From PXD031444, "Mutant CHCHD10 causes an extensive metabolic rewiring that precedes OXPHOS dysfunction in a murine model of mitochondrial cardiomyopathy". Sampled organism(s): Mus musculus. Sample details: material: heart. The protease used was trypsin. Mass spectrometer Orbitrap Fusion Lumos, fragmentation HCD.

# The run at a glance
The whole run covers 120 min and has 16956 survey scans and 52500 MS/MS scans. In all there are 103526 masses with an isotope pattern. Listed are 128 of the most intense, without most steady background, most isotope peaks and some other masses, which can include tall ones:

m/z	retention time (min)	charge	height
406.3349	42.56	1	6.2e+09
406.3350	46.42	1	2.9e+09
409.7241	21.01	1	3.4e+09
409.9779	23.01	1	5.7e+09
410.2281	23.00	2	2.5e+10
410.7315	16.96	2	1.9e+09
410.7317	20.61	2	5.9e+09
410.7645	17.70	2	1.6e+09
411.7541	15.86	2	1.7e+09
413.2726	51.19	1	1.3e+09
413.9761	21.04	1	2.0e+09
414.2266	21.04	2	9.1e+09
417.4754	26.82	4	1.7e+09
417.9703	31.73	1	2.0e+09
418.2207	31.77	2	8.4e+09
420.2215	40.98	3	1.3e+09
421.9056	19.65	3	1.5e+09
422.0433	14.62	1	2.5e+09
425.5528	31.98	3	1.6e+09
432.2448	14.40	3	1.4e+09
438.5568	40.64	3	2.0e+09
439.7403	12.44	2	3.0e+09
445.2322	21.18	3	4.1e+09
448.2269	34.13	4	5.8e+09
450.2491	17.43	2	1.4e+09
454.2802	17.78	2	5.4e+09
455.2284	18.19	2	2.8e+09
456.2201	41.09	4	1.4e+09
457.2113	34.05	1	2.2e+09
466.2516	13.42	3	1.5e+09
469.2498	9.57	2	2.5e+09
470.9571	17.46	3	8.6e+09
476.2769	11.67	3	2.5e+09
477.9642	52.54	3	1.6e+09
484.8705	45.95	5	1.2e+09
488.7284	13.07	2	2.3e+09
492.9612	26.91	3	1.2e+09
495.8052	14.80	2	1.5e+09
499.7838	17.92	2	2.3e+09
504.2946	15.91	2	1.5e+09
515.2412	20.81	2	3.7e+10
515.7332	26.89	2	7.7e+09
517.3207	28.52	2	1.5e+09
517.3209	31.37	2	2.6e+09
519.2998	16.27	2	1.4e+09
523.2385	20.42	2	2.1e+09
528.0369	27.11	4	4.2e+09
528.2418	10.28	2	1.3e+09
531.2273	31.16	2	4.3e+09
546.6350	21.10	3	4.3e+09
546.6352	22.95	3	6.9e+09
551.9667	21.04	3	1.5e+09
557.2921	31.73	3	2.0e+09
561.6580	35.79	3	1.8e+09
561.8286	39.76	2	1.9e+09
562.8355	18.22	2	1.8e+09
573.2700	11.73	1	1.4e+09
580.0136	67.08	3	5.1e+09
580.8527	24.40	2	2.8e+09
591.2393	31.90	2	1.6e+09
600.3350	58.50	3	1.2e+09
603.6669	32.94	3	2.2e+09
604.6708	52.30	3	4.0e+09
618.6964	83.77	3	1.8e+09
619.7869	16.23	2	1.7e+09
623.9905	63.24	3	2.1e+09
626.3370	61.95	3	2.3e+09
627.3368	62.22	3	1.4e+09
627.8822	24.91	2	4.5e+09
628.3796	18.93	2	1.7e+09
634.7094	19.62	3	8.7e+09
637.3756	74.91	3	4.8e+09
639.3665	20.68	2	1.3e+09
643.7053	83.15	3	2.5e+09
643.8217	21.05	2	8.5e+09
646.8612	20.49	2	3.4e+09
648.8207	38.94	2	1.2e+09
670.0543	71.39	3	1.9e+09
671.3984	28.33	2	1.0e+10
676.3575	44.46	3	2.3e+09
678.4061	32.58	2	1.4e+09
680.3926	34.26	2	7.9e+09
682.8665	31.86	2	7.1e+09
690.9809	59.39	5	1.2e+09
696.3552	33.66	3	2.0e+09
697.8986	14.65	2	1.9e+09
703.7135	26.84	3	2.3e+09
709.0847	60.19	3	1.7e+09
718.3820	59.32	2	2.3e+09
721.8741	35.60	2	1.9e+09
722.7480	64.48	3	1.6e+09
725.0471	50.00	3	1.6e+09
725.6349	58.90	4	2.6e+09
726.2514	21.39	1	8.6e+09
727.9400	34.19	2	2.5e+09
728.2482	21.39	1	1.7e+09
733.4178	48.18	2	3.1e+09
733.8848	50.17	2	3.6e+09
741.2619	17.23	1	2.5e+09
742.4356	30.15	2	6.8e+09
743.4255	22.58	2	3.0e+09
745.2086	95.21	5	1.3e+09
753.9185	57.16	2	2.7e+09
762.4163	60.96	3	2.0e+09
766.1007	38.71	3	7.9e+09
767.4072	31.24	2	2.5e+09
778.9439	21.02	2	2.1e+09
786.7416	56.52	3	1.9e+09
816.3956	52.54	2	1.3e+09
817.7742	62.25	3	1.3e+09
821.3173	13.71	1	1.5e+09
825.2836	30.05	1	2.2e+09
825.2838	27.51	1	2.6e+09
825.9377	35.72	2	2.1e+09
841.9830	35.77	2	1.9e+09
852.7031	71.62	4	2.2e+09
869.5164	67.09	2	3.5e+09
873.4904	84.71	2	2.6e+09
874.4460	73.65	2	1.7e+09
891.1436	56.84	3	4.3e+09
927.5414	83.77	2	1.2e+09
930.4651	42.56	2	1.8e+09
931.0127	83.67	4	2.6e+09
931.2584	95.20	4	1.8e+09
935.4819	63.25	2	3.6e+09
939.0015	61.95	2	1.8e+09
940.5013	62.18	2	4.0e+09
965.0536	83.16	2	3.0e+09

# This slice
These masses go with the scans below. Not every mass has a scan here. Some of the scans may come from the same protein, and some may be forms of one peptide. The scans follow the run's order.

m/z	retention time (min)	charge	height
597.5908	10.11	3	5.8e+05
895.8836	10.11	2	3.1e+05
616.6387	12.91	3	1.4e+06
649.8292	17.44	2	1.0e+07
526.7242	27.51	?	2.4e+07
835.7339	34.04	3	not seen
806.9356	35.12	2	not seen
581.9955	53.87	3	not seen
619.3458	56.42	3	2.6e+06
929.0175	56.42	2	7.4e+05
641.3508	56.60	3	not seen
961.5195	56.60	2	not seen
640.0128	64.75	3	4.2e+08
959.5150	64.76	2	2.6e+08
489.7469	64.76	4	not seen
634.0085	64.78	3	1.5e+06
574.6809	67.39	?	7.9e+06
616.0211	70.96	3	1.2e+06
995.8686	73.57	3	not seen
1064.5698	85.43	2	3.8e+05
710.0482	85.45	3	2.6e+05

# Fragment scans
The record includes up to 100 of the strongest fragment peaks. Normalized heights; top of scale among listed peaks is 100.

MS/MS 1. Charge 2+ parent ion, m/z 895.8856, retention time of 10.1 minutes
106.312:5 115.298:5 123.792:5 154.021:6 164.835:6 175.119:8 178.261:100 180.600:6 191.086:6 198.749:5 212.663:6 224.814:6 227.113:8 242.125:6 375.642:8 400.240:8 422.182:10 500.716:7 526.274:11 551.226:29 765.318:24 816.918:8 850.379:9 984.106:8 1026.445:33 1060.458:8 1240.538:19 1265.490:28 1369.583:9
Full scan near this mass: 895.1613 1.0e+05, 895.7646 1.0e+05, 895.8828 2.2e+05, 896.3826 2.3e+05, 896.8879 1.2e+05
Ranked matches: {"SRGPGAPC(cam)QDVDEC(cam)SR": 0.90}
Peak labels:
175.119,y1+
422.182,y3+
551.226,y4+
765.318,y6+
1265.490,y10+
526.274,b6+
1026.445,b10+
1240.538,b12+
1369.583,b13+
227.113,b2-NH3+

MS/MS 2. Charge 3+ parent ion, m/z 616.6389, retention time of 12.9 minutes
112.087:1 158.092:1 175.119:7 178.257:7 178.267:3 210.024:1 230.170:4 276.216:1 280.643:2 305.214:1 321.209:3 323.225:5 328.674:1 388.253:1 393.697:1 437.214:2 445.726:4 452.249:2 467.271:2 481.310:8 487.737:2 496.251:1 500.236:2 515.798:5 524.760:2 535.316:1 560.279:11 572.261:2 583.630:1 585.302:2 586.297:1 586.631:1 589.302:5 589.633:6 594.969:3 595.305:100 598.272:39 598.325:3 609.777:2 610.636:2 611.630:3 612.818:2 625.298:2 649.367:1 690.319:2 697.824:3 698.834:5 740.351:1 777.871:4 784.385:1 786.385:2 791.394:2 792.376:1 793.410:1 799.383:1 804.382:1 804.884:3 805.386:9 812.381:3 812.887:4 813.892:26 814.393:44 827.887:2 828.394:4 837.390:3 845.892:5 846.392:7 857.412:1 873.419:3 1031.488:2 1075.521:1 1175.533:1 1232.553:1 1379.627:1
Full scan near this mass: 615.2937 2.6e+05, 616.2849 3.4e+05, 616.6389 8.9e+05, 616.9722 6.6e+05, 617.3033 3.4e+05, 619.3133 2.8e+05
Ranked matches: {"(tmtpro)-M(ox)FGGSGTSSRPSSNR": 0.99}
Peak labels:
175.119,y1+
560.279,y5+
280.643,y5++
445.726,y8++
496.251,y9++
524.760,y10++
625.298,y13++
698.834,y14++
452.249,b1+
857.412,b6+
837.390,b14++
158.092,y1-NH3+
786.385,y7-NH3+
393.697,y7-NH3++
873.419,y8-NH3+
437.214,y8-NH3++
487.737,y9-NH3++
1031.488,y10-NH3+
1175.533,y12-NH3+
1232.553,y13-NH3+
1379.627,y14-NH3+
690.319,y14-NH3++
535.316,b2-CH4SO+
649.367,b4-CH4SO+
828.394,b14-H2O++
595.305,parent-CH4SO+++
610.636,parent-H2O+++
112.087,Imm-R-NH3
305.214,intact tag

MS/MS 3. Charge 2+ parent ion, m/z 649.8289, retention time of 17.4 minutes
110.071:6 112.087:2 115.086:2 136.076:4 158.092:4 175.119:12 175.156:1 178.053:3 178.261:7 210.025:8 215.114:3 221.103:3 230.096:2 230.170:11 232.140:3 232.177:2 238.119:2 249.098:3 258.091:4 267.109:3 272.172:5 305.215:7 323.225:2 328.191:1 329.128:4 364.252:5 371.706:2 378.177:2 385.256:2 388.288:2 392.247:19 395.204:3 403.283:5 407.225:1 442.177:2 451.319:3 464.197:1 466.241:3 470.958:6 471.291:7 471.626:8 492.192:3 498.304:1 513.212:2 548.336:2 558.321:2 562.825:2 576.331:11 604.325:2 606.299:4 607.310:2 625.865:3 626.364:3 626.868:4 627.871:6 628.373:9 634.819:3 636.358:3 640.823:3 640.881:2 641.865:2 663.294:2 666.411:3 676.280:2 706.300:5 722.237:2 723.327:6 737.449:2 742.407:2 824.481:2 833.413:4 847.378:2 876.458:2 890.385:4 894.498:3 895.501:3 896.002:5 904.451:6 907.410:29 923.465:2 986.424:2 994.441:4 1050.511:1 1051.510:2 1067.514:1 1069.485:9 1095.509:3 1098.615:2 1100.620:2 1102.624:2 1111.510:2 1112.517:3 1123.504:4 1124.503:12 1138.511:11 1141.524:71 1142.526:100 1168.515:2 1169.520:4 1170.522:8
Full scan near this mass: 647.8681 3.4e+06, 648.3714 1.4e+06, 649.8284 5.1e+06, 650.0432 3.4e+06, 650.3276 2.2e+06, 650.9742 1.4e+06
Ranked matches: {"(tmtpro)-SPSPC(cam)AYGR": 0.99}
Peak labels:
175.119,y1+
232.140,y2+
395.204,y3+
466.241,y4+
723.327,y6+
907.410,y8+
392.247,b1+
576.331,b3+
833.413,b5+
904.451,b6+
1067.514,b7+
158.092,y1-NH3+
215.114,y2-NH3+
378.177,y3-NH3+
706.300,y6-NH3+
890.385,y8-NH3+
471.291,b2-H2O+
558.321,b3-H2O+
364.252,a1+
548.336,a3+
876.458,a6+
640.823,parent-H2O++
329.128,int. PC(cam)A
442.177,int. PSPC(cam)
492.192,int. PC(cam)AY
513.212,int. PSPC(cam)A
676.280,int. PSPC(cam)AY
112.087,Imm-R-NH3
136.076,Imm-Y
305.215,intact tag

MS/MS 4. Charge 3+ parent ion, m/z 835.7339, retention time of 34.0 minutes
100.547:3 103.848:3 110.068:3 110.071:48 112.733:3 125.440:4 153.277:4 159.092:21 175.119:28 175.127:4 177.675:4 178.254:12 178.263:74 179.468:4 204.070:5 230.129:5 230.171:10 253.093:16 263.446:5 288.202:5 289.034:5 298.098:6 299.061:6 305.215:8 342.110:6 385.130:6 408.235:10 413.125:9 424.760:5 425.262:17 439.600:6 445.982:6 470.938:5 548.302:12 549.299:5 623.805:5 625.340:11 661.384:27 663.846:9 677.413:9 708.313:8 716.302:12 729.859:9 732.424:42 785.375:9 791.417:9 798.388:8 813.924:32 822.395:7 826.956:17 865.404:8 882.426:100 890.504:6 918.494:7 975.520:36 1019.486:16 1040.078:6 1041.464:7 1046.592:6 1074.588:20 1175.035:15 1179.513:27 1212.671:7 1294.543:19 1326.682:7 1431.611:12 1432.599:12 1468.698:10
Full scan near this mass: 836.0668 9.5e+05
Ranked matches: {"(tmtpro)-GEGLAWGVHDC(cam)HPC(cam)AEHLR": 0.99}
Peak labels:
175.119,y1+
288.202,y2+
425.262,y3+
625.340,y5+
785.375,y6+
882.426,y7+
1019.486,y8+
1179.513,y9+
1294.543,y10+
1431.611,y11+
716.302,y11++
548.302,b3+
661.384,b4+
732.424,b5+
918.494,b6+
975.520,b7+
1074.588,b8+
1326.682,b10+
663.846,b10++
408.235,y3-NH3+
865.404,y7-NH3+
1468.698,b11-H2O+
890.504,a6+
1046.592,a8+
253.093,int. HD
298.098,int. C(cam)H
413.125,int. HDC(cam)
708.313,int. PC(cam)AEHL
110.071,Imm-H
159.092,Imm-W
305.215,intact tag

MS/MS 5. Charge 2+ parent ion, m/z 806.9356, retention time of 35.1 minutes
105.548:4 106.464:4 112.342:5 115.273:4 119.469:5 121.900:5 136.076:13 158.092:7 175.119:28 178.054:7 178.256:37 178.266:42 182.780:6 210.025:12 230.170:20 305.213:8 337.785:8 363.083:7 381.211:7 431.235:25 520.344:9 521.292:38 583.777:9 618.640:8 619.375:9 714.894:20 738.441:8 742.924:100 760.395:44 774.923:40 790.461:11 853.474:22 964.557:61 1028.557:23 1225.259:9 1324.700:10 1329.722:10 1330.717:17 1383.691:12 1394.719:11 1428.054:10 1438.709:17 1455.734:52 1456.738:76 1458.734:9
Ranked matches: {"SK(tmtpro)FADLSEAANR": 0.99}
Peak labels:
175.119,y1+
431.235,y4+
760.395,y7+
520.344,b2+
738.441,b4+
853.474,b5+
1324.700,b10+
158.092,y1-NH3+
305.213,intact tag

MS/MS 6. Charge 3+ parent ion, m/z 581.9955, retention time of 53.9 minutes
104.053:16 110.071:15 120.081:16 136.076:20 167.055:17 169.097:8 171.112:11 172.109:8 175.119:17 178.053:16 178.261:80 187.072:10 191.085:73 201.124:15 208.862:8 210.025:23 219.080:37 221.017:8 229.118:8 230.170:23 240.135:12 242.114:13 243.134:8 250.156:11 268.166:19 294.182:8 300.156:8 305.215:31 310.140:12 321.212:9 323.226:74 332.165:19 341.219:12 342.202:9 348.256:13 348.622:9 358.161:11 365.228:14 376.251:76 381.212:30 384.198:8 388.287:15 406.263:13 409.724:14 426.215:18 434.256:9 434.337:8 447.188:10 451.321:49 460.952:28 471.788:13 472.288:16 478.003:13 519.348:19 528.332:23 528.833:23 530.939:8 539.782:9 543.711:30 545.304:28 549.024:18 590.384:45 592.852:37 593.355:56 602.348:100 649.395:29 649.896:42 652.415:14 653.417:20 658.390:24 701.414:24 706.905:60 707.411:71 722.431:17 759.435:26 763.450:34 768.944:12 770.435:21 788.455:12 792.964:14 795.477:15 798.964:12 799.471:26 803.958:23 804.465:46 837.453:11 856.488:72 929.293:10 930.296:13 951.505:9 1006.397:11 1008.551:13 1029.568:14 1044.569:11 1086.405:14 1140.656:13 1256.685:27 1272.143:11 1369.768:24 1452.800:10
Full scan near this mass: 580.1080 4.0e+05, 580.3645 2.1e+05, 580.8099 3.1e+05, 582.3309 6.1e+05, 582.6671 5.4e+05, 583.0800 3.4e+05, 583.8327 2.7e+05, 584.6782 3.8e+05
Ranked matches: {"M(ox)ALDIEIATYRK(tmtpro)": 0.99}
Peak labels:
451.321,y1+
471.788,y5++
528.332,y6++
592.852,y7++
649.395,y8++
706.905,y9++
763.450,y10++
798.964,y11++
219.080,b2+
332.165,b3+
447.188,b4+
268.166,b3-CH4SO+
191.085,a2+
300.156,int. ALD
342.202,int. LDI
358.161,int. DIE
104.053,Imm-M
136.076,Imm-Y
305.215,intact tag
528.833,y6++ isotope
649.896,y8++ isotope
707.411,y9++ isotope

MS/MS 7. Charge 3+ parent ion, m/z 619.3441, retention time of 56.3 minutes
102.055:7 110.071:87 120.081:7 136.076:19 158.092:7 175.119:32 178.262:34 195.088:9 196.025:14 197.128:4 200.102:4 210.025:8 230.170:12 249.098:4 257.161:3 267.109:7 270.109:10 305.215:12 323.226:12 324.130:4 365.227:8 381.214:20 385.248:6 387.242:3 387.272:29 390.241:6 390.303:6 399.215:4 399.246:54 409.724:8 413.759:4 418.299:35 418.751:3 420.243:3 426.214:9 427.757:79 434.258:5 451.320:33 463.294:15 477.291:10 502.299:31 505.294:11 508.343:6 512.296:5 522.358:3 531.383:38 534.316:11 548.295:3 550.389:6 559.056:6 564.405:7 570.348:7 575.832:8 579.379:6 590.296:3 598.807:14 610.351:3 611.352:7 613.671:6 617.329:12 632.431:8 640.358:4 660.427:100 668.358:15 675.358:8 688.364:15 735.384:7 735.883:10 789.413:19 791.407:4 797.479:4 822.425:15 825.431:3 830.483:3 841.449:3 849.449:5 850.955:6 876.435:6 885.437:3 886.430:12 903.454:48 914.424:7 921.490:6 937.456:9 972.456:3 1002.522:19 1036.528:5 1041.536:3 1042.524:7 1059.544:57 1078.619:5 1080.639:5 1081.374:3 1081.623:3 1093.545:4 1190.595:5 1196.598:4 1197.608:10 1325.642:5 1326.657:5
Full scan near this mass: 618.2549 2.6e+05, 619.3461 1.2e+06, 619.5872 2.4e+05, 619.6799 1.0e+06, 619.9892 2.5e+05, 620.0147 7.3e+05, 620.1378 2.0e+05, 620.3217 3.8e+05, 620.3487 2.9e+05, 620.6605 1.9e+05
Ranked matches: {"(tmtpro)-LIEHGVNTADDLVR": 0.99}
Peak labels:
175.119,y1+
387.272,y3+
502.299,y4+
617.329,y5+
688.364,y6+
789.413,y7+
903.454,y8+
1002.522,y9+
1059.544,y10+
1196.598,y11+
598.807,y11++
1325.642,y12+
418.299,b1+
531.383,b2+
660.427,b3+
797.479,b4+
399.246,b4++
427.757,b5++
477.291,b6++
534.316,b7++
735.384,b11++
158.092,y1-NH3+
257.161,y2-NH3+
885.437,y8-H2O+
886.430,y8-NH3+
1041.536,y10-H2O+
1042.524,y10-NH3+
590.296,y11-NH3++
390.241,b4-H2O++
418.751,b5-H2O++
575.832,b8-H2O++
611.352,b9-H2O++
390.303,a1+
632.431,a3+
613.671,parent-NH3+++
195.088,int. HG
249.098,int. EH-H2O
267.109,int. EH
324.130,int. EHG
102.055,Imm-E
110.071,Imm-H
305.215,intact tag
735.883,b11++ isotope

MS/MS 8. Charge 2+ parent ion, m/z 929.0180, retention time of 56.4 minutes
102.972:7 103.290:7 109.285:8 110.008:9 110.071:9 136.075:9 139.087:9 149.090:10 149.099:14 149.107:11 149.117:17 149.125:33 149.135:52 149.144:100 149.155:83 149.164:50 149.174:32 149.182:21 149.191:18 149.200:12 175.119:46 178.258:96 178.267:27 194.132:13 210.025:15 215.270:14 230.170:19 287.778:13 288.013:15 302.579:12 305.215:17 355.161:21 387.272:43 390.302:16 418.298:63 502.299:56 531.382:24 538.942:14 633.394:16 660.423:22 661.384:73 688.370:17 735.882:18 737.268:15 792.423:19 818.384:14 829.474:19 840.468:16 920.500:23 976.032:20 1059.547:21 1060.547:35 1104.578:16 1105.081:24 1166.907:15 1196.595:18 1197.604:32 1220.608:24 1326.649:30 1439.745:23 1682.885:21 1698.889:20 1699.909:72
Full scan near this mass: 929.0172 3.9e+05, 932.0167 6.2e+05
Ranked matches: {"(tmtpro)-LIEHGVNTADDLVR at M+1": 0.99}
Peak labels:
175.119,y1+
387.272,y3+
502.299,y4+
1059.547,y10+
1196.595,y11+
418.298,b1+
531.382,b2+
660.423,b3+
390.302,a1+
110.071,Imm-H
305.215,intact tag
1060.547,y10+ isotope
1197.604,y11+ isotope

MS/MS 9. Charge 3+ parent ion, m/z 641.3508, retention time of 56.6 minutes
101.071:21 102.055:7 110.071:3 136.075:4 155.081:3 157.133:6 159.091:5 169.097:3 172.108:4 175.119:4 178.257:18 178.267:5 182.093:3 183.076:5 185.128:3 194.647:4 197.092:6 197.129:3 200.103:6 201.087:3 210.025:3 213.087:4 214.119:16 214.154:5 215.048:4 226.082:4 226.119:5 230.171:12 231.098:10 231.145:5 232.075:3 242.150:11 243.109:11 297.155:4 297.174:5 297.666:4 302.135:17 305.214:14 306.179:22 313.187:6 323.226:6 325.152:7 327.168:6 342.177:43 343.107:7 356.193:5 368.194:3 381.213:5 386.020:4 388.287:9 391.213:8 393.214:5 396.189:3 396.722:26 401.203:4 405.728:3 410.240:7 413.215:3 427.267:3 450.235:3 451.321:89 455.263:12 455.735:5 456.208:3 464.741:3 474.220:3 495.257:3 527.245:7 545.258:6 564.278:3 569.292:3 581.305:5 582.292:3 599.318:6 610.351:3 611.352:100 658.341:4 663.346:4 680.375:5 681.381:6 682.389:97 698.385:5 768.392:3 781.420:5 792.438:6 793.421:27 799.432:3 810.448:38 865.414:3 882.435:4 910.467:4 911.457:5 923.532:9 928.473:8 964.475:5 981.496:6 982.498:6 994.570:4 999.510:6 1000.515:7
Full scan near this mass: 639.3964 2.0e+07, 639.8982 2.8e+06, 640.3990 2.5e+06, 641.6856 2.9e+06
Ranked matches: {"VNQIGSVTEAIQAC(cam)K(tmtpro)": 0.99}
Peak labels:
451.321,y1+
611.352,y2+
306.179,y2++
682.389,y3+
810.448,y4+
405.728,y4++
923.532,y5+
994.570,y6+
214.119,b2+
342.177,b3+
455.263,b4+
599.318,b6+
698.385,b7+
799.432,b8+
928.473,b9+
999.510,b10+
297.666,y2-NH3++
792.438,y4-H2O+
793.421,y4-NH3+
197.092,b2-NH3+
325.152,b3-NH3+
495.257,b5-NH3+
581.305,b6-H2O+
582.292,b6-NH3+
680.375,b7-H2O+
781.420,b8-H2O+
910.467,b9-H2O+
911.457,b9-NH3+
981.496,b10-H2O+
427.267,a4+
157.133,int. AI-CO
172.108,int. QA-CO
183.076,int. EA-H2O
185.128,int. AI
200.103,int. QA
201.087,int. EA
213.087,int. TE-H2O
214.154,int. QI-CO
231.098,int. TE
232.075,int. AC(cam)
242.150,int. QI
243.109,int. NQ
302.135,int. TEA
313.187,int. AIQ
356.193,int. NQI
401.203,int. VTEA
413.215,int. NQIG
101.071,Imm-Q
102.055,Imm-E
305.214,intact tag
982.498,b10-H2O+ isotope
1000.515,b10+ isotope

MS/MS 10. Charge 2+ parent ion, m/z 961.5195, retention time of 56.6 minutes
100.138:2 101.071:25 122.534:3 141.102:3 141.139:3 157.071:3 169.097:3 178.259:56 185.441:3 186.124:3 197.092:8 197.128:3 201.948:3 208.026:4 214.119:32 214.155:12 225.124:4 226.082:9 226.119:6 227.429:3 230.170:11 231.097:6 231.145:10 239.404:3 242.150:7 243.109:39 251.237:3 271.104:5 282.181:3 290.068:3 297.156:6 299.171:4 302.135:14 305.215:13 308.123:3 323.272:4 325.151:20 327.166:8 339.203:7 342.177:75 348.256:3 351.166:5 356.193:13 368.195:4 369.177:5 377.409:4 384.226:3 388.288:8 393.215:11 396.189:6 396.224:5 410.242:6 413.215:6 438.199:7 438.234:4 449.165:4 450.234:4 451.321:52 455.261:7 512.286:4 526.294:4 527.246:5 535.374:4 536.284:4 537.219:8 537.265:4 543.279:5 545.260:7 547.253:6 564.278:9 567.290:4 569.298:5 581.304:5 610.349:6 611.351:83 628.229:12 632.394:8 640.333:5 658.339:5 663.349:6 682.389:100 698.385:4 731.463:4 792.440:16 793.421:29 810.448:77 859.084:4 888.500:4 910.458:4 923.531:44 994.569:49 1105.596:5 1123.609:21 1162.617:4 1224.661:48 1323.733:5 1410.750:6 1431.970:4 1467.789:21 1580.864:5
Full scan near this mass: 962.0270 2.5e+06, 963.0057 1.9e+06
Same neutral mass as scan 9, in a different charge state and at about the same time. Recurring here: scan 9's b4+, b7+, y1+, y2+, y3+, y4+, y5+ and y6+.
Ranked matches: {"VNQIGSVTEAIQAC(cam)K(tmtpro)": 0.99}
Peak labels:
451.321,y1+
611.351,y2+
682.389,y3+
810.448,y4+
923.531,y5+
994.569,y6+
1123.609,y7+
1224.661,y8+
1323.733,y9+
1410.750,y10+
1467.789,y11+
1580.864,y12+
214.119,b2+
342.177,b3+
455.261,b4+
512.286,b5+
698.385,b7+
792.440,y4-H2O+
793.421,y4-NH3+
1105.596,y7-H2O+
197.092,b2-NH3+
325.151,b3-NH3+
438.234,b4-NH3+
581.304,b6-H2O+
910.458,b9-H2O+
186.124,a2+
214.155,int. QI-CO
231.097,int. TE
242.150,int. QI
243.109,int. NQ
299.171,int. QIG
302.135,int. TEA
356.193,int. NQI
384.226,int. AIQA
413.215,int. NQIG
101.071,Imm-Q
305.215,intact tag

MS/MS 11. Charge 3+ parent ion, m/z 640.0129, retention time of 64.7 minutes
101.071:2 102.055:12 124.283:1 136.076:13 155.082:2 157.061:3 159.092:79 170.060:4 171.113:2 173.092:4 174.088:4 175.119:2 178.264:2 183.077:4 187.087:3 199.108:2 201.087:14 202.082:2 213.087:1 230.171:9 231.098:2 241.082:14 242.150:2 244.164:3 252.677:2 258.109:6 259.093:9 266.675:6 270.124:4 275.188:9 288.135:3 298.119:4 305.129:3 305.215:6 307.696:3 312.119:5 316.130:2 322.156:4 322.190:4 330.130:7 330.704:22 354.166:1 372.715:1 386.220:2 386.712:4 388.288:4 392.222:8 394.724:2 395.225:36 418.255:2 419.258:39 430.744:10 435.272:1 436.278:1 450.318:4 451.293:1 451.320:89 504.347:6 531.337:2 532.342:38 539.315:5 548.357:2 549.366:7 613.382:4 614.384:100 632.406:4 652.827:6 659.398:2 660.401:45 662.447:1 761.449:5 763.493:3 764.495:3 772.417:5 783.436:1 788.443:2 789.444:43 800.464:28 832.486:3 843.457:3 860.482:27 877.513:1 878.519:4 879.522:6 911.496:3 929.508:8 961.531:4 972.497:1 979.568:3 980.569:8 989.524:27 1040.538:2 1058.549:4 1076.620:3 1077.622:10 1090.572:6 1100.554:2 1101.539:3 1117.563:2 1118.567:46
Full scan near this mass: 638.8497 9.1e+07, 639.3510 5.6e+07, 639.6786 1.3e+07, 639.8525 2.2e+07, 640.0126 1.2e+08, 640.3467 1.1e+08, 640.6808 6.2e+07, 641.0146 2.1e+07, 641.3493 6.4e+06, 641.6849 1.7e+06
Ranked matches: {"(tmtpro)-NLQEAEEWYK(tmtpro)": 0.99}
Peak labels:
451.320,y1+
614.384,y2+
307.696,y2++
800.464,y3+
929.508,y4+
1058.549,y5+
419.258,b1+
532.342,b2+
660.401,b3+
789.444,b4+
860.482,b5+
989.524,b6+
1118.567,b7+
783.436,y3-NH3+
392.222,y3-NH3++
911.496,y4-H2O+
1040.538,y5-H2O+
772.417,b4-NH3+
843.457,b5-NH3+
972.497,b6-NH3+
1100.554,b7-H2O+
1101.539,b7-NH3+
504.347,a2+
632.406,a3+
761.449,a4+
832.486,a5+
961.531,a6+
1090.572,a7+
173.092,int. EA-CO
183.077,int. EA-H2O
201.087,int. EA
231.098,int. EE-CO
241.082,int. EE-H2O
242.150,int. LQ
258.109,int. QE
259.093,int. EE
288.135,int. EW-CO
298.119,int. EW-H2O
312.119,int. EAE-H2O
316.130,int. EW
330.130,int. EAE
101.071,Imm-Q
102.055,Imm-E
136.076,Imm-Y
159.092,Imm-W
305.215,intact tag

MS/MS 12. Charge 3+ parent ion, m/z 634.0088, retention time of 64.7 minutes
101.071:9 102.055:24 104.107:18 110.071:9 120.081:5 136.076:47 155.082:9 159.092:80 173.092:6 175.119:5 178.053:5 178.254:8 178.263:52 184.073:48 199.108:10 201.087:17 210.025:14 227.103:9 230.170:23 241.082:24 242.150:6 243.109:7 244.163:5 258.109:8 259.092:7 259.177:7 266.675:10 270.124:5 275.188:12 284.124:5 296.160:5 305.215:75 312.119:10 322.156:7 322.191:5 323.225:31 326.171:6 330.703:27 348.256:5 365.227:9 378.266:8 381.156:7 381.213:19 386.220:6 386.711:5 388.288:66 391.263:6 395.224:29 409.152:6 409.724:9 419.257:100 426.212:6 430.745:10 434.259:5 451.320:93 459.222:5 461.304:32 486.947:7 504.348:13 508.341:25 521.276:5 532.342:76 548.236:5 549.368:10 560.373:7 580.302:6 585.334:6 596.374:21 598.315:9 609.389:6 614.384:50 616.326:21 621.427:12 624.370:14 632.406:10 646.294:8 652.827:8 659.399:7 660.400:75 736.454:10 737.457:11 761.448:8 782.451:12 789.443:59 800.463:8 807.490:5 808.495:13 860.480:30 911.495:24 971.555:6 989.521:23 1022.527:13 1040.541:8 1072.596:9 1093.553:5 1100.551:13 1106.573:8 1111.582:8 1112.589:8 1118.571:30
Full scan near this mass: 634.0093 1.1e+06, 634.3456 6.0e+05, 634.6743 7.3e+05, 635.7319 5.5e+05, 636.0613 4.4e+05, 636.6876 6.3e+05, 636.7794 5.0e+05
Against scan 11, the neutral mass is about 18.01 Da lighter. Shared peaks include that scan's b2+, b3+, b4+, b5+, b6+, y1+, y2+ and y3+. Moved by the same mass: scan 11's b7+ to 1100.551, y4+ to 911.495, y5+ to 1040.541.
Ranked matches: {"(tmtpro)-NLQEAEE(-h2o)WYK(tmtpro)": 0.85}
Peak labels:
451.320,y1+
614.384,y2+
800.463,y3+
911.495,y4+
1040.541,y5+
1111.582,y6+
419.257,b1+
532.342,b2+
660.400,b3+
789.443,b4+
860.480,b5+
989.521,b6+
1100.551,b7+
596.374,y2-H2O+
782.451,y3-H2O+
1022.527,y5-H2O+
391.263,a1+
504.348,a2+
632.406,a3+
761.448,a4+
173.092,int. EA-CO
201.087,int. EA
241.082,int. EE(-h2o)
242.150,int. LQ
258.109,int. QE
312.119,int. AEE(-h2o)
101.071,Imm-Q
102.055,Imm-E
136.076,Imm-Y
159.092,Imm-W
305.215,intact tag
1112.589,y6+ isotope

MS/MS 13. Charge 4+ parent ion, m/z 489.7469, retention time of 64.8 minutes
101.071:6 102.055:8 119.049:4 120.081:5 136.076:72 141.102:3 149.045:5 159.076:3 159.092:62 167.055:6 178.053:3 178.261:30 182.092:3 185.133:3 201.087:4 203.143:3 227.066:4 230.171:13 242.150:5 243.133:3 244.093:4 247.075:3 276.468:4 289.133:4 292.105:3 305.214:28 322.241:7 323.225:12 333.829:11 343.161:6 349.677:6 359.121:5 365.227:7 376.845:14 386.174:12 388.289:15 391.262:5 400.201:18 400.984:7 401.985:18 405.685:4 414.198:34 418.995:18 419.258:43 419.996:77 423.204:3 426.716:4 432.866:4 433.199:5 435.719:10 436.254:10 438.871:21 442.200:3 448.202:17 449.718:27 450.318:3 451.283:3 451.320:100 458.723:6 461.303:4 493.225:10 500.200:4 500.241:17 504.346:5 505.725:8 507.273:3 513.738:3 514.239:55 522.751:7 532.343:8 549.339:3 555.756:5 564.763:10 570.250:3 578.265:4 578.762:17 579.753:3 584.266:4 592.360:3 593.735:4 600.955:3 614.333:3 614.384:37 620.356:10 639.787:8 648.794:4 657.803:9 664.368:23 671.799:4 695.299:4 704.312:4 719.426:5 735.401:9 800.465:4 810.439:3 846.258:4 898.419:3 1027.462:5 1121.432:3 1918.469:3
Compared with scan 11, this peptide measures about 37.94 Da heavier. Recurring here: scan 11's b1+, b2+, y1+, y2+ and y3+. Shifted by that mass: scan 11's b5+ to 898.419, b6+ to 1027.462.
Ranked matches: {"(tmtpro)-NLQEAEEWYK(tmtpro) and a calcium ion in place of two protons (+37.947 Da), position not fixed by the fragments": 0.90}
Peak labels:
451.320,y1+
614.384,y2+
800.465,y3+
648.794,y7++
419.258,b1+
532.343,b2+
898.419,b5+
1027.462,b6+
639.787,y7-H2O++
704.312,y8-NH3++
391.262,a1+
504.346,a2+
101.071,Imm-Q
102.055,Imm-E
136.076,Imm-Y
159.092,Imm-W
305.214,intact tag

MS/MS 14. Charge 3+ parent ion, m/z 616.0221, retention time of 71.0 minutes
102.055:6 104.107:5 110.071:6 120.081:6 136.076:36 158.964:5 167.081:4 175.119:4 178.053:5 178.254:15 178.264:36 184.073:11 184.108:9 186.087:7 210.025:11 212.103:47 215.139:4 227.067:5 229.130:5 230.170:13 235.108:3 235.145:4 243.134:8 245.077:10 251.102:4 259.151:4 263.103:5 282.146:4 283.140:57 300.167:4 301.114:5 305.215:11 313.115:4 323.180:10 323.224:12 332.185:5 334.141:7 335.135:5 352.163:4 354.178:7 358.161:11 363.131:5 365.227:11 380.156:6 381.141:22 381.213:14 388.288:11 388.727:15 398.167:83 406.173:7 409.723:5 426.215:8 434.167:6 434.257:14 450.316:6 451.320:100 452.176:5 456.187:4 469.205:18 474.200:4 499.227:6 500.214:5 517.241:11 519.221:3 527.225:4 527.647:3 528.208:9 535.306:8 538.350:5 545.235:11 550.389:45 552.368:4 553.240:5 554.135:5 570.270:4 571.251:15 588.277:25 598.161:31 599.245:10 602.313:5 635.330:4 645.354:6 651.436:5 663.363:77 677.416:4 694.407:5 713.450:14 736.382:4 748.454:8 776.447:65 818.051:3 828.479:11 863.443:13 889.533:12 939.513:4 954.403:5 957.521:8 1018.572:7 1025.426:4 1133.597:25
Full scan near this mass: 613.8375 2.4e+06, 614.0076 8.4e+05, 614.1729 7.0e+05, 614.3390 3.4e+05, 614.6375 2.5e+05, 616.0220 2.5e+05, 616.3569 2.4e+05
Ranked matches: {"(tmtpro)-ETQLLEDYVK(tmtpro)": 0.99}
Peak labels:
451.320,y1+
550.389,y2+
713.450,y3+
828.479,y4+
957.521,y5+
434.257,b1+
535.306,b2+
663.363,b3+
776.447,b4+
889.533,b5+
1018.572,b6+
1133.597,b7+
939.513,y5-H2O+
645.354,b3-H2O+
748.454,a4+
358.161,int. LED
102.055,Imm-E
136.076,Imm-Y
305.215,intact tag

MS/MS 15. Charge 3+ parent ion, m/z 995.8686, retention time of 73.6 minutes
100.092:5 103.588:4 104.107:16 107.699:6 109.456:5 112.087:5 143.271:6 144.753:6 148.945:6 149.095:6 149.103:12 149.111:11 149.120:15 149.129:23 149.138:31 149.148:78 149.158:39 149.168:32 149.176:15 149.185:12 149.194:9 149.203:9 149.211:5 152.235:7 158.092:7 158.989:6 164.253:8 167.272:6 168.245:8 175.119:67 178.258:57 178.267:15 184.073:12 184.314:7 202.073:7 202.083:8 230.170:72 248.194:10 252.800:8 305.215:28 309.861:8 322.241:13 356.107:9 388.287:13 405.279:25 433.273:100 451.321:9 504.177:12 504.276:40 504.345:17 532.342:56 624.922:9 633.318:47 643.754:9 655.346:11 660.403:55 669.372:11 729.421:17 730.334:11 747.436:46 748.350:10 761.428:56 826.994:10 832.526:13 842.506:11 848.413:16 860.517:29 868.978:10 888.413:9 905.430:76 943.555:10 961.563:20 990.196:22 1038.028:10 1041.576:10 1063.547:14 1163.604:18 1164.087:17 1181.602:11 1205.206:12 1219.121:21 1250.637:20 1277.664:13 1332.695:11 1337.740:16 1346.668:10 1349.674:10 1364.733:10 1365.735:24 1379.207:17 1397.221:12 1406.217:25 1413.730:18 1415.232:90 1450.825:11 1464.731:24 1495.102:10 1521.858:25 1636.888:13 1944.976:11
Ranked matches: {"(tmtpro)-QVQSLTC(cam)EVDALK(tmtpro)GTNESLER": 0.99}
Peak labels:
175.119,y1+
504.276,y4+
633.318,y5+
848.413,y7+
905.430,y8+
1337.740,y9+
669.372,y9++
1450.825,y10+
1521.858,y11+
761.428,y11++
1636.888,y12+
1063.547,y16++
1163.604,y18++
433.273,b1+
532.342,b2+
660.403,b3+
747.436,b4+
860.517,b5+
961.563,b6+
1250.637,b8+
1464.731,b10+
1406.217,b20++
158.092,y1-NH3+
730.334,y6-NH3+
888.413,y8-NH3+
1219.121,y19-NH3++
729.421,b4-H2O+
842.506,b5-H2O+
943.555,b6-H2O+
1332.695,b9-NH3+
1397.221,b20-H2O++
405.279,a1+
504.345,a2+
832.526,a5+
990.196,parent-NH3+++
504.177,int. C(cam)EVD
112.087,Imm-R-NH3
305.215,intact tag

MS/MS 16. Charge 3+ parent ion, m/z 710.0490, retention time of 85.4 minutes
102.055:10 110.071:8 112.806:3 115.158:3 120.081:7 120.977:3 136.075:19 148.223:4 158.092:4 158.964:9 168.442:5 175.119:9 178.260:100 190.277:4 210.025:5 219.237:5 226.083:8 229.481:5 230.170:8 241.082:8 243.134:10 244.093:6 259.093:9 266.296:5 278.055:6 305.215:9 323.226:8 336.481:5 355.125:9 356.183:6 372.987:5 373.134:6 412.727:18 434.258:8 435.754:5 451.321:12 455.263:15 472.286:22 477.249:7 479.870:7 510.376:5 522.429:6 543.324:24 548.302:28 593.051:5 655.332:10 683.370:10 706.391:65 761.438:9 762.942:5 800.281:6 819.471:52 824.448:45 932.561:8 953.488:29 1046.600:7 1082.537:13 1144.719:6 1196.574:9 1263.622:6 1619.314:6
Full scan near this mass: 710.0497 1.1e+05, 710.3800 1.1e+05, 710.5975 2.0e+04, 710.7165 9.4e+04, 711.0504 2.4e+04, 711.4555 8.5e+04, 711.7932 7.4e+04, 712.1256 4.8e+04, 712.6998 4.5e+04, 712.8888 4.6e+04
Ranked matches: {"(tmtpro)-ENYLEENLLYAPSLR": 0.99}
Peak labels:
175.119,y1+
472.286,y4+
543.324,y5+
706.391,y6+
819.471,y7+
932.561,y8+
1046.600,y9+
434.258,b1+
548.302,b2+
824.448,b4+
953.488,b5+
1082.537,b6+
1196.574,b7+
158.092,y1-NH3+
455.263,y4-NH3+
683.370,a3+
226.083,int. EN-H2O
241.082,int. EE-H2O
243.134,int. LE
244.093,int. EN
259.093,int. EE
355.125,int. EEN-H2O
373.134,int. EEN
102.055,Imm-E
136.075,Imm-Y
305.215,intact tag

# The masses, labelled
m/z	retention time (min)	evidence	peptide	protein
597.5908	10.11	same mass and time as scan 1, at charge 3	SRGPGAPC(cam)QDVDEC(cam)SR	Ltbp4
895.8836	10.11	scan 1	SRGPGAPC(cam)QDVDEC(cam)SR	Ltbp4
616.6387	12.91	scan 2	(tmtpro)-M(ox)FGGSGTSSRPSSNR	Vim
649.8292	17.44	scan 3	(tmtpro)-SPSPC(cam)AYGR	Ltbp4
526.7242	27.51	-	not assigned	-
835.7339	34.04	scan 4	(tmtpro)-GEGLAWGVHDC(cam)HPC(cam)AEHLR	Ltbp4
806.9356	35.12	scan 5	SK(tmtpro)FADLSEAANR	Vim
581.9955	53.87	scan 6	M(ox)ALDIEIATYRK(tmtpro)	Vim (or a close relative)
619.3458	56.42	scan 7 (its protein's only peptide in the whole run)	(tmtpro)-LIEHGVNTADDLVR	Crlf3 (rests on one peptide)
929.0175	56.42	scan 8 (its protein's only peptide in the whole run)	(tmtpro)-LIEHGVNTADDLVR at M+1	Crlf3 (rests on one peptide)
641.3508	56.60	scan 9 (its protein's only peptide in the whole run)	VNQIGSVTEAIQAC(cam)K(tmtpro)	Eno2 (rests on one peptide)
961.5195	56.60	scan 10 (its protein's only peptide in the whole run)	VNQIGSVTEAIQAC(cam)K(tmtpro)	Eno2 (rests on one peptide)
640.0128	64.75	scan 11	(tmtpro)-NLQEAEEWYK(tmtpro)	Vim (or a close relative)
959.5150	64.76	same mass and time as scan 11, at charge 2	(tmtpro)-NLQEAEEWYK(tmtpro)	Vim (or a close relative)
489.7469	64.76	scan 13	(tmtpro)-NLQEAEEWYK(tmtpro) and a calcium ion in place of two protons (+37.947 Da), position not fixed by the fragments	Vim (or a close relative)
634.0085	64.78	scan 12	(tmtpro)-NLQEAEE(-h2o)WYK(tmtpro)	Vim (or a close relative)
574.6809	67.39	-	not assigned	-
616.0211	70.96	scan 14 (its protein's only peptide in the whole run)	(tmtpro)-ETQLLEDYVK(tmtpro)	Man1b1 (rests on one peptide)
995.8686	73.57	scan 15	(tmtpro)-QVQSLTC(cam)EVDALK(tmtpro)GTNESLER	Vim
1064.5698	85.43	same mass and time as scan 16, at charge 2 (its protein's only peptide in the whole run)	(tmtpro)-ENYLEENLLYAPSLR	Dhx30 (rests on one peptide)
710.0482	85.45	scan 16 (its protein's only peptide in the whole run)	(tmtpro)-ENYLEENLLYAPSLR	Dhx30 (rests on one peptide)

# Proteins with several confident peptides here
- Scans 1, 3 and 4: 3 peptides of Latent-transforming growth factor beta-binding protein 4 (Ltbp4, Q8K4G1). These scans cover residues 313-331 and 786-810 of its 1666 residues.
- Scans 2, 5, 6, 11, 12, 13 and 15: 5 peptides of Vimentin (Vim, P20152). These scans cover residues 14-28, 283-304, 322-342 and 391-402 of its 466 residues. 2 of the peptides could also come from a close relative.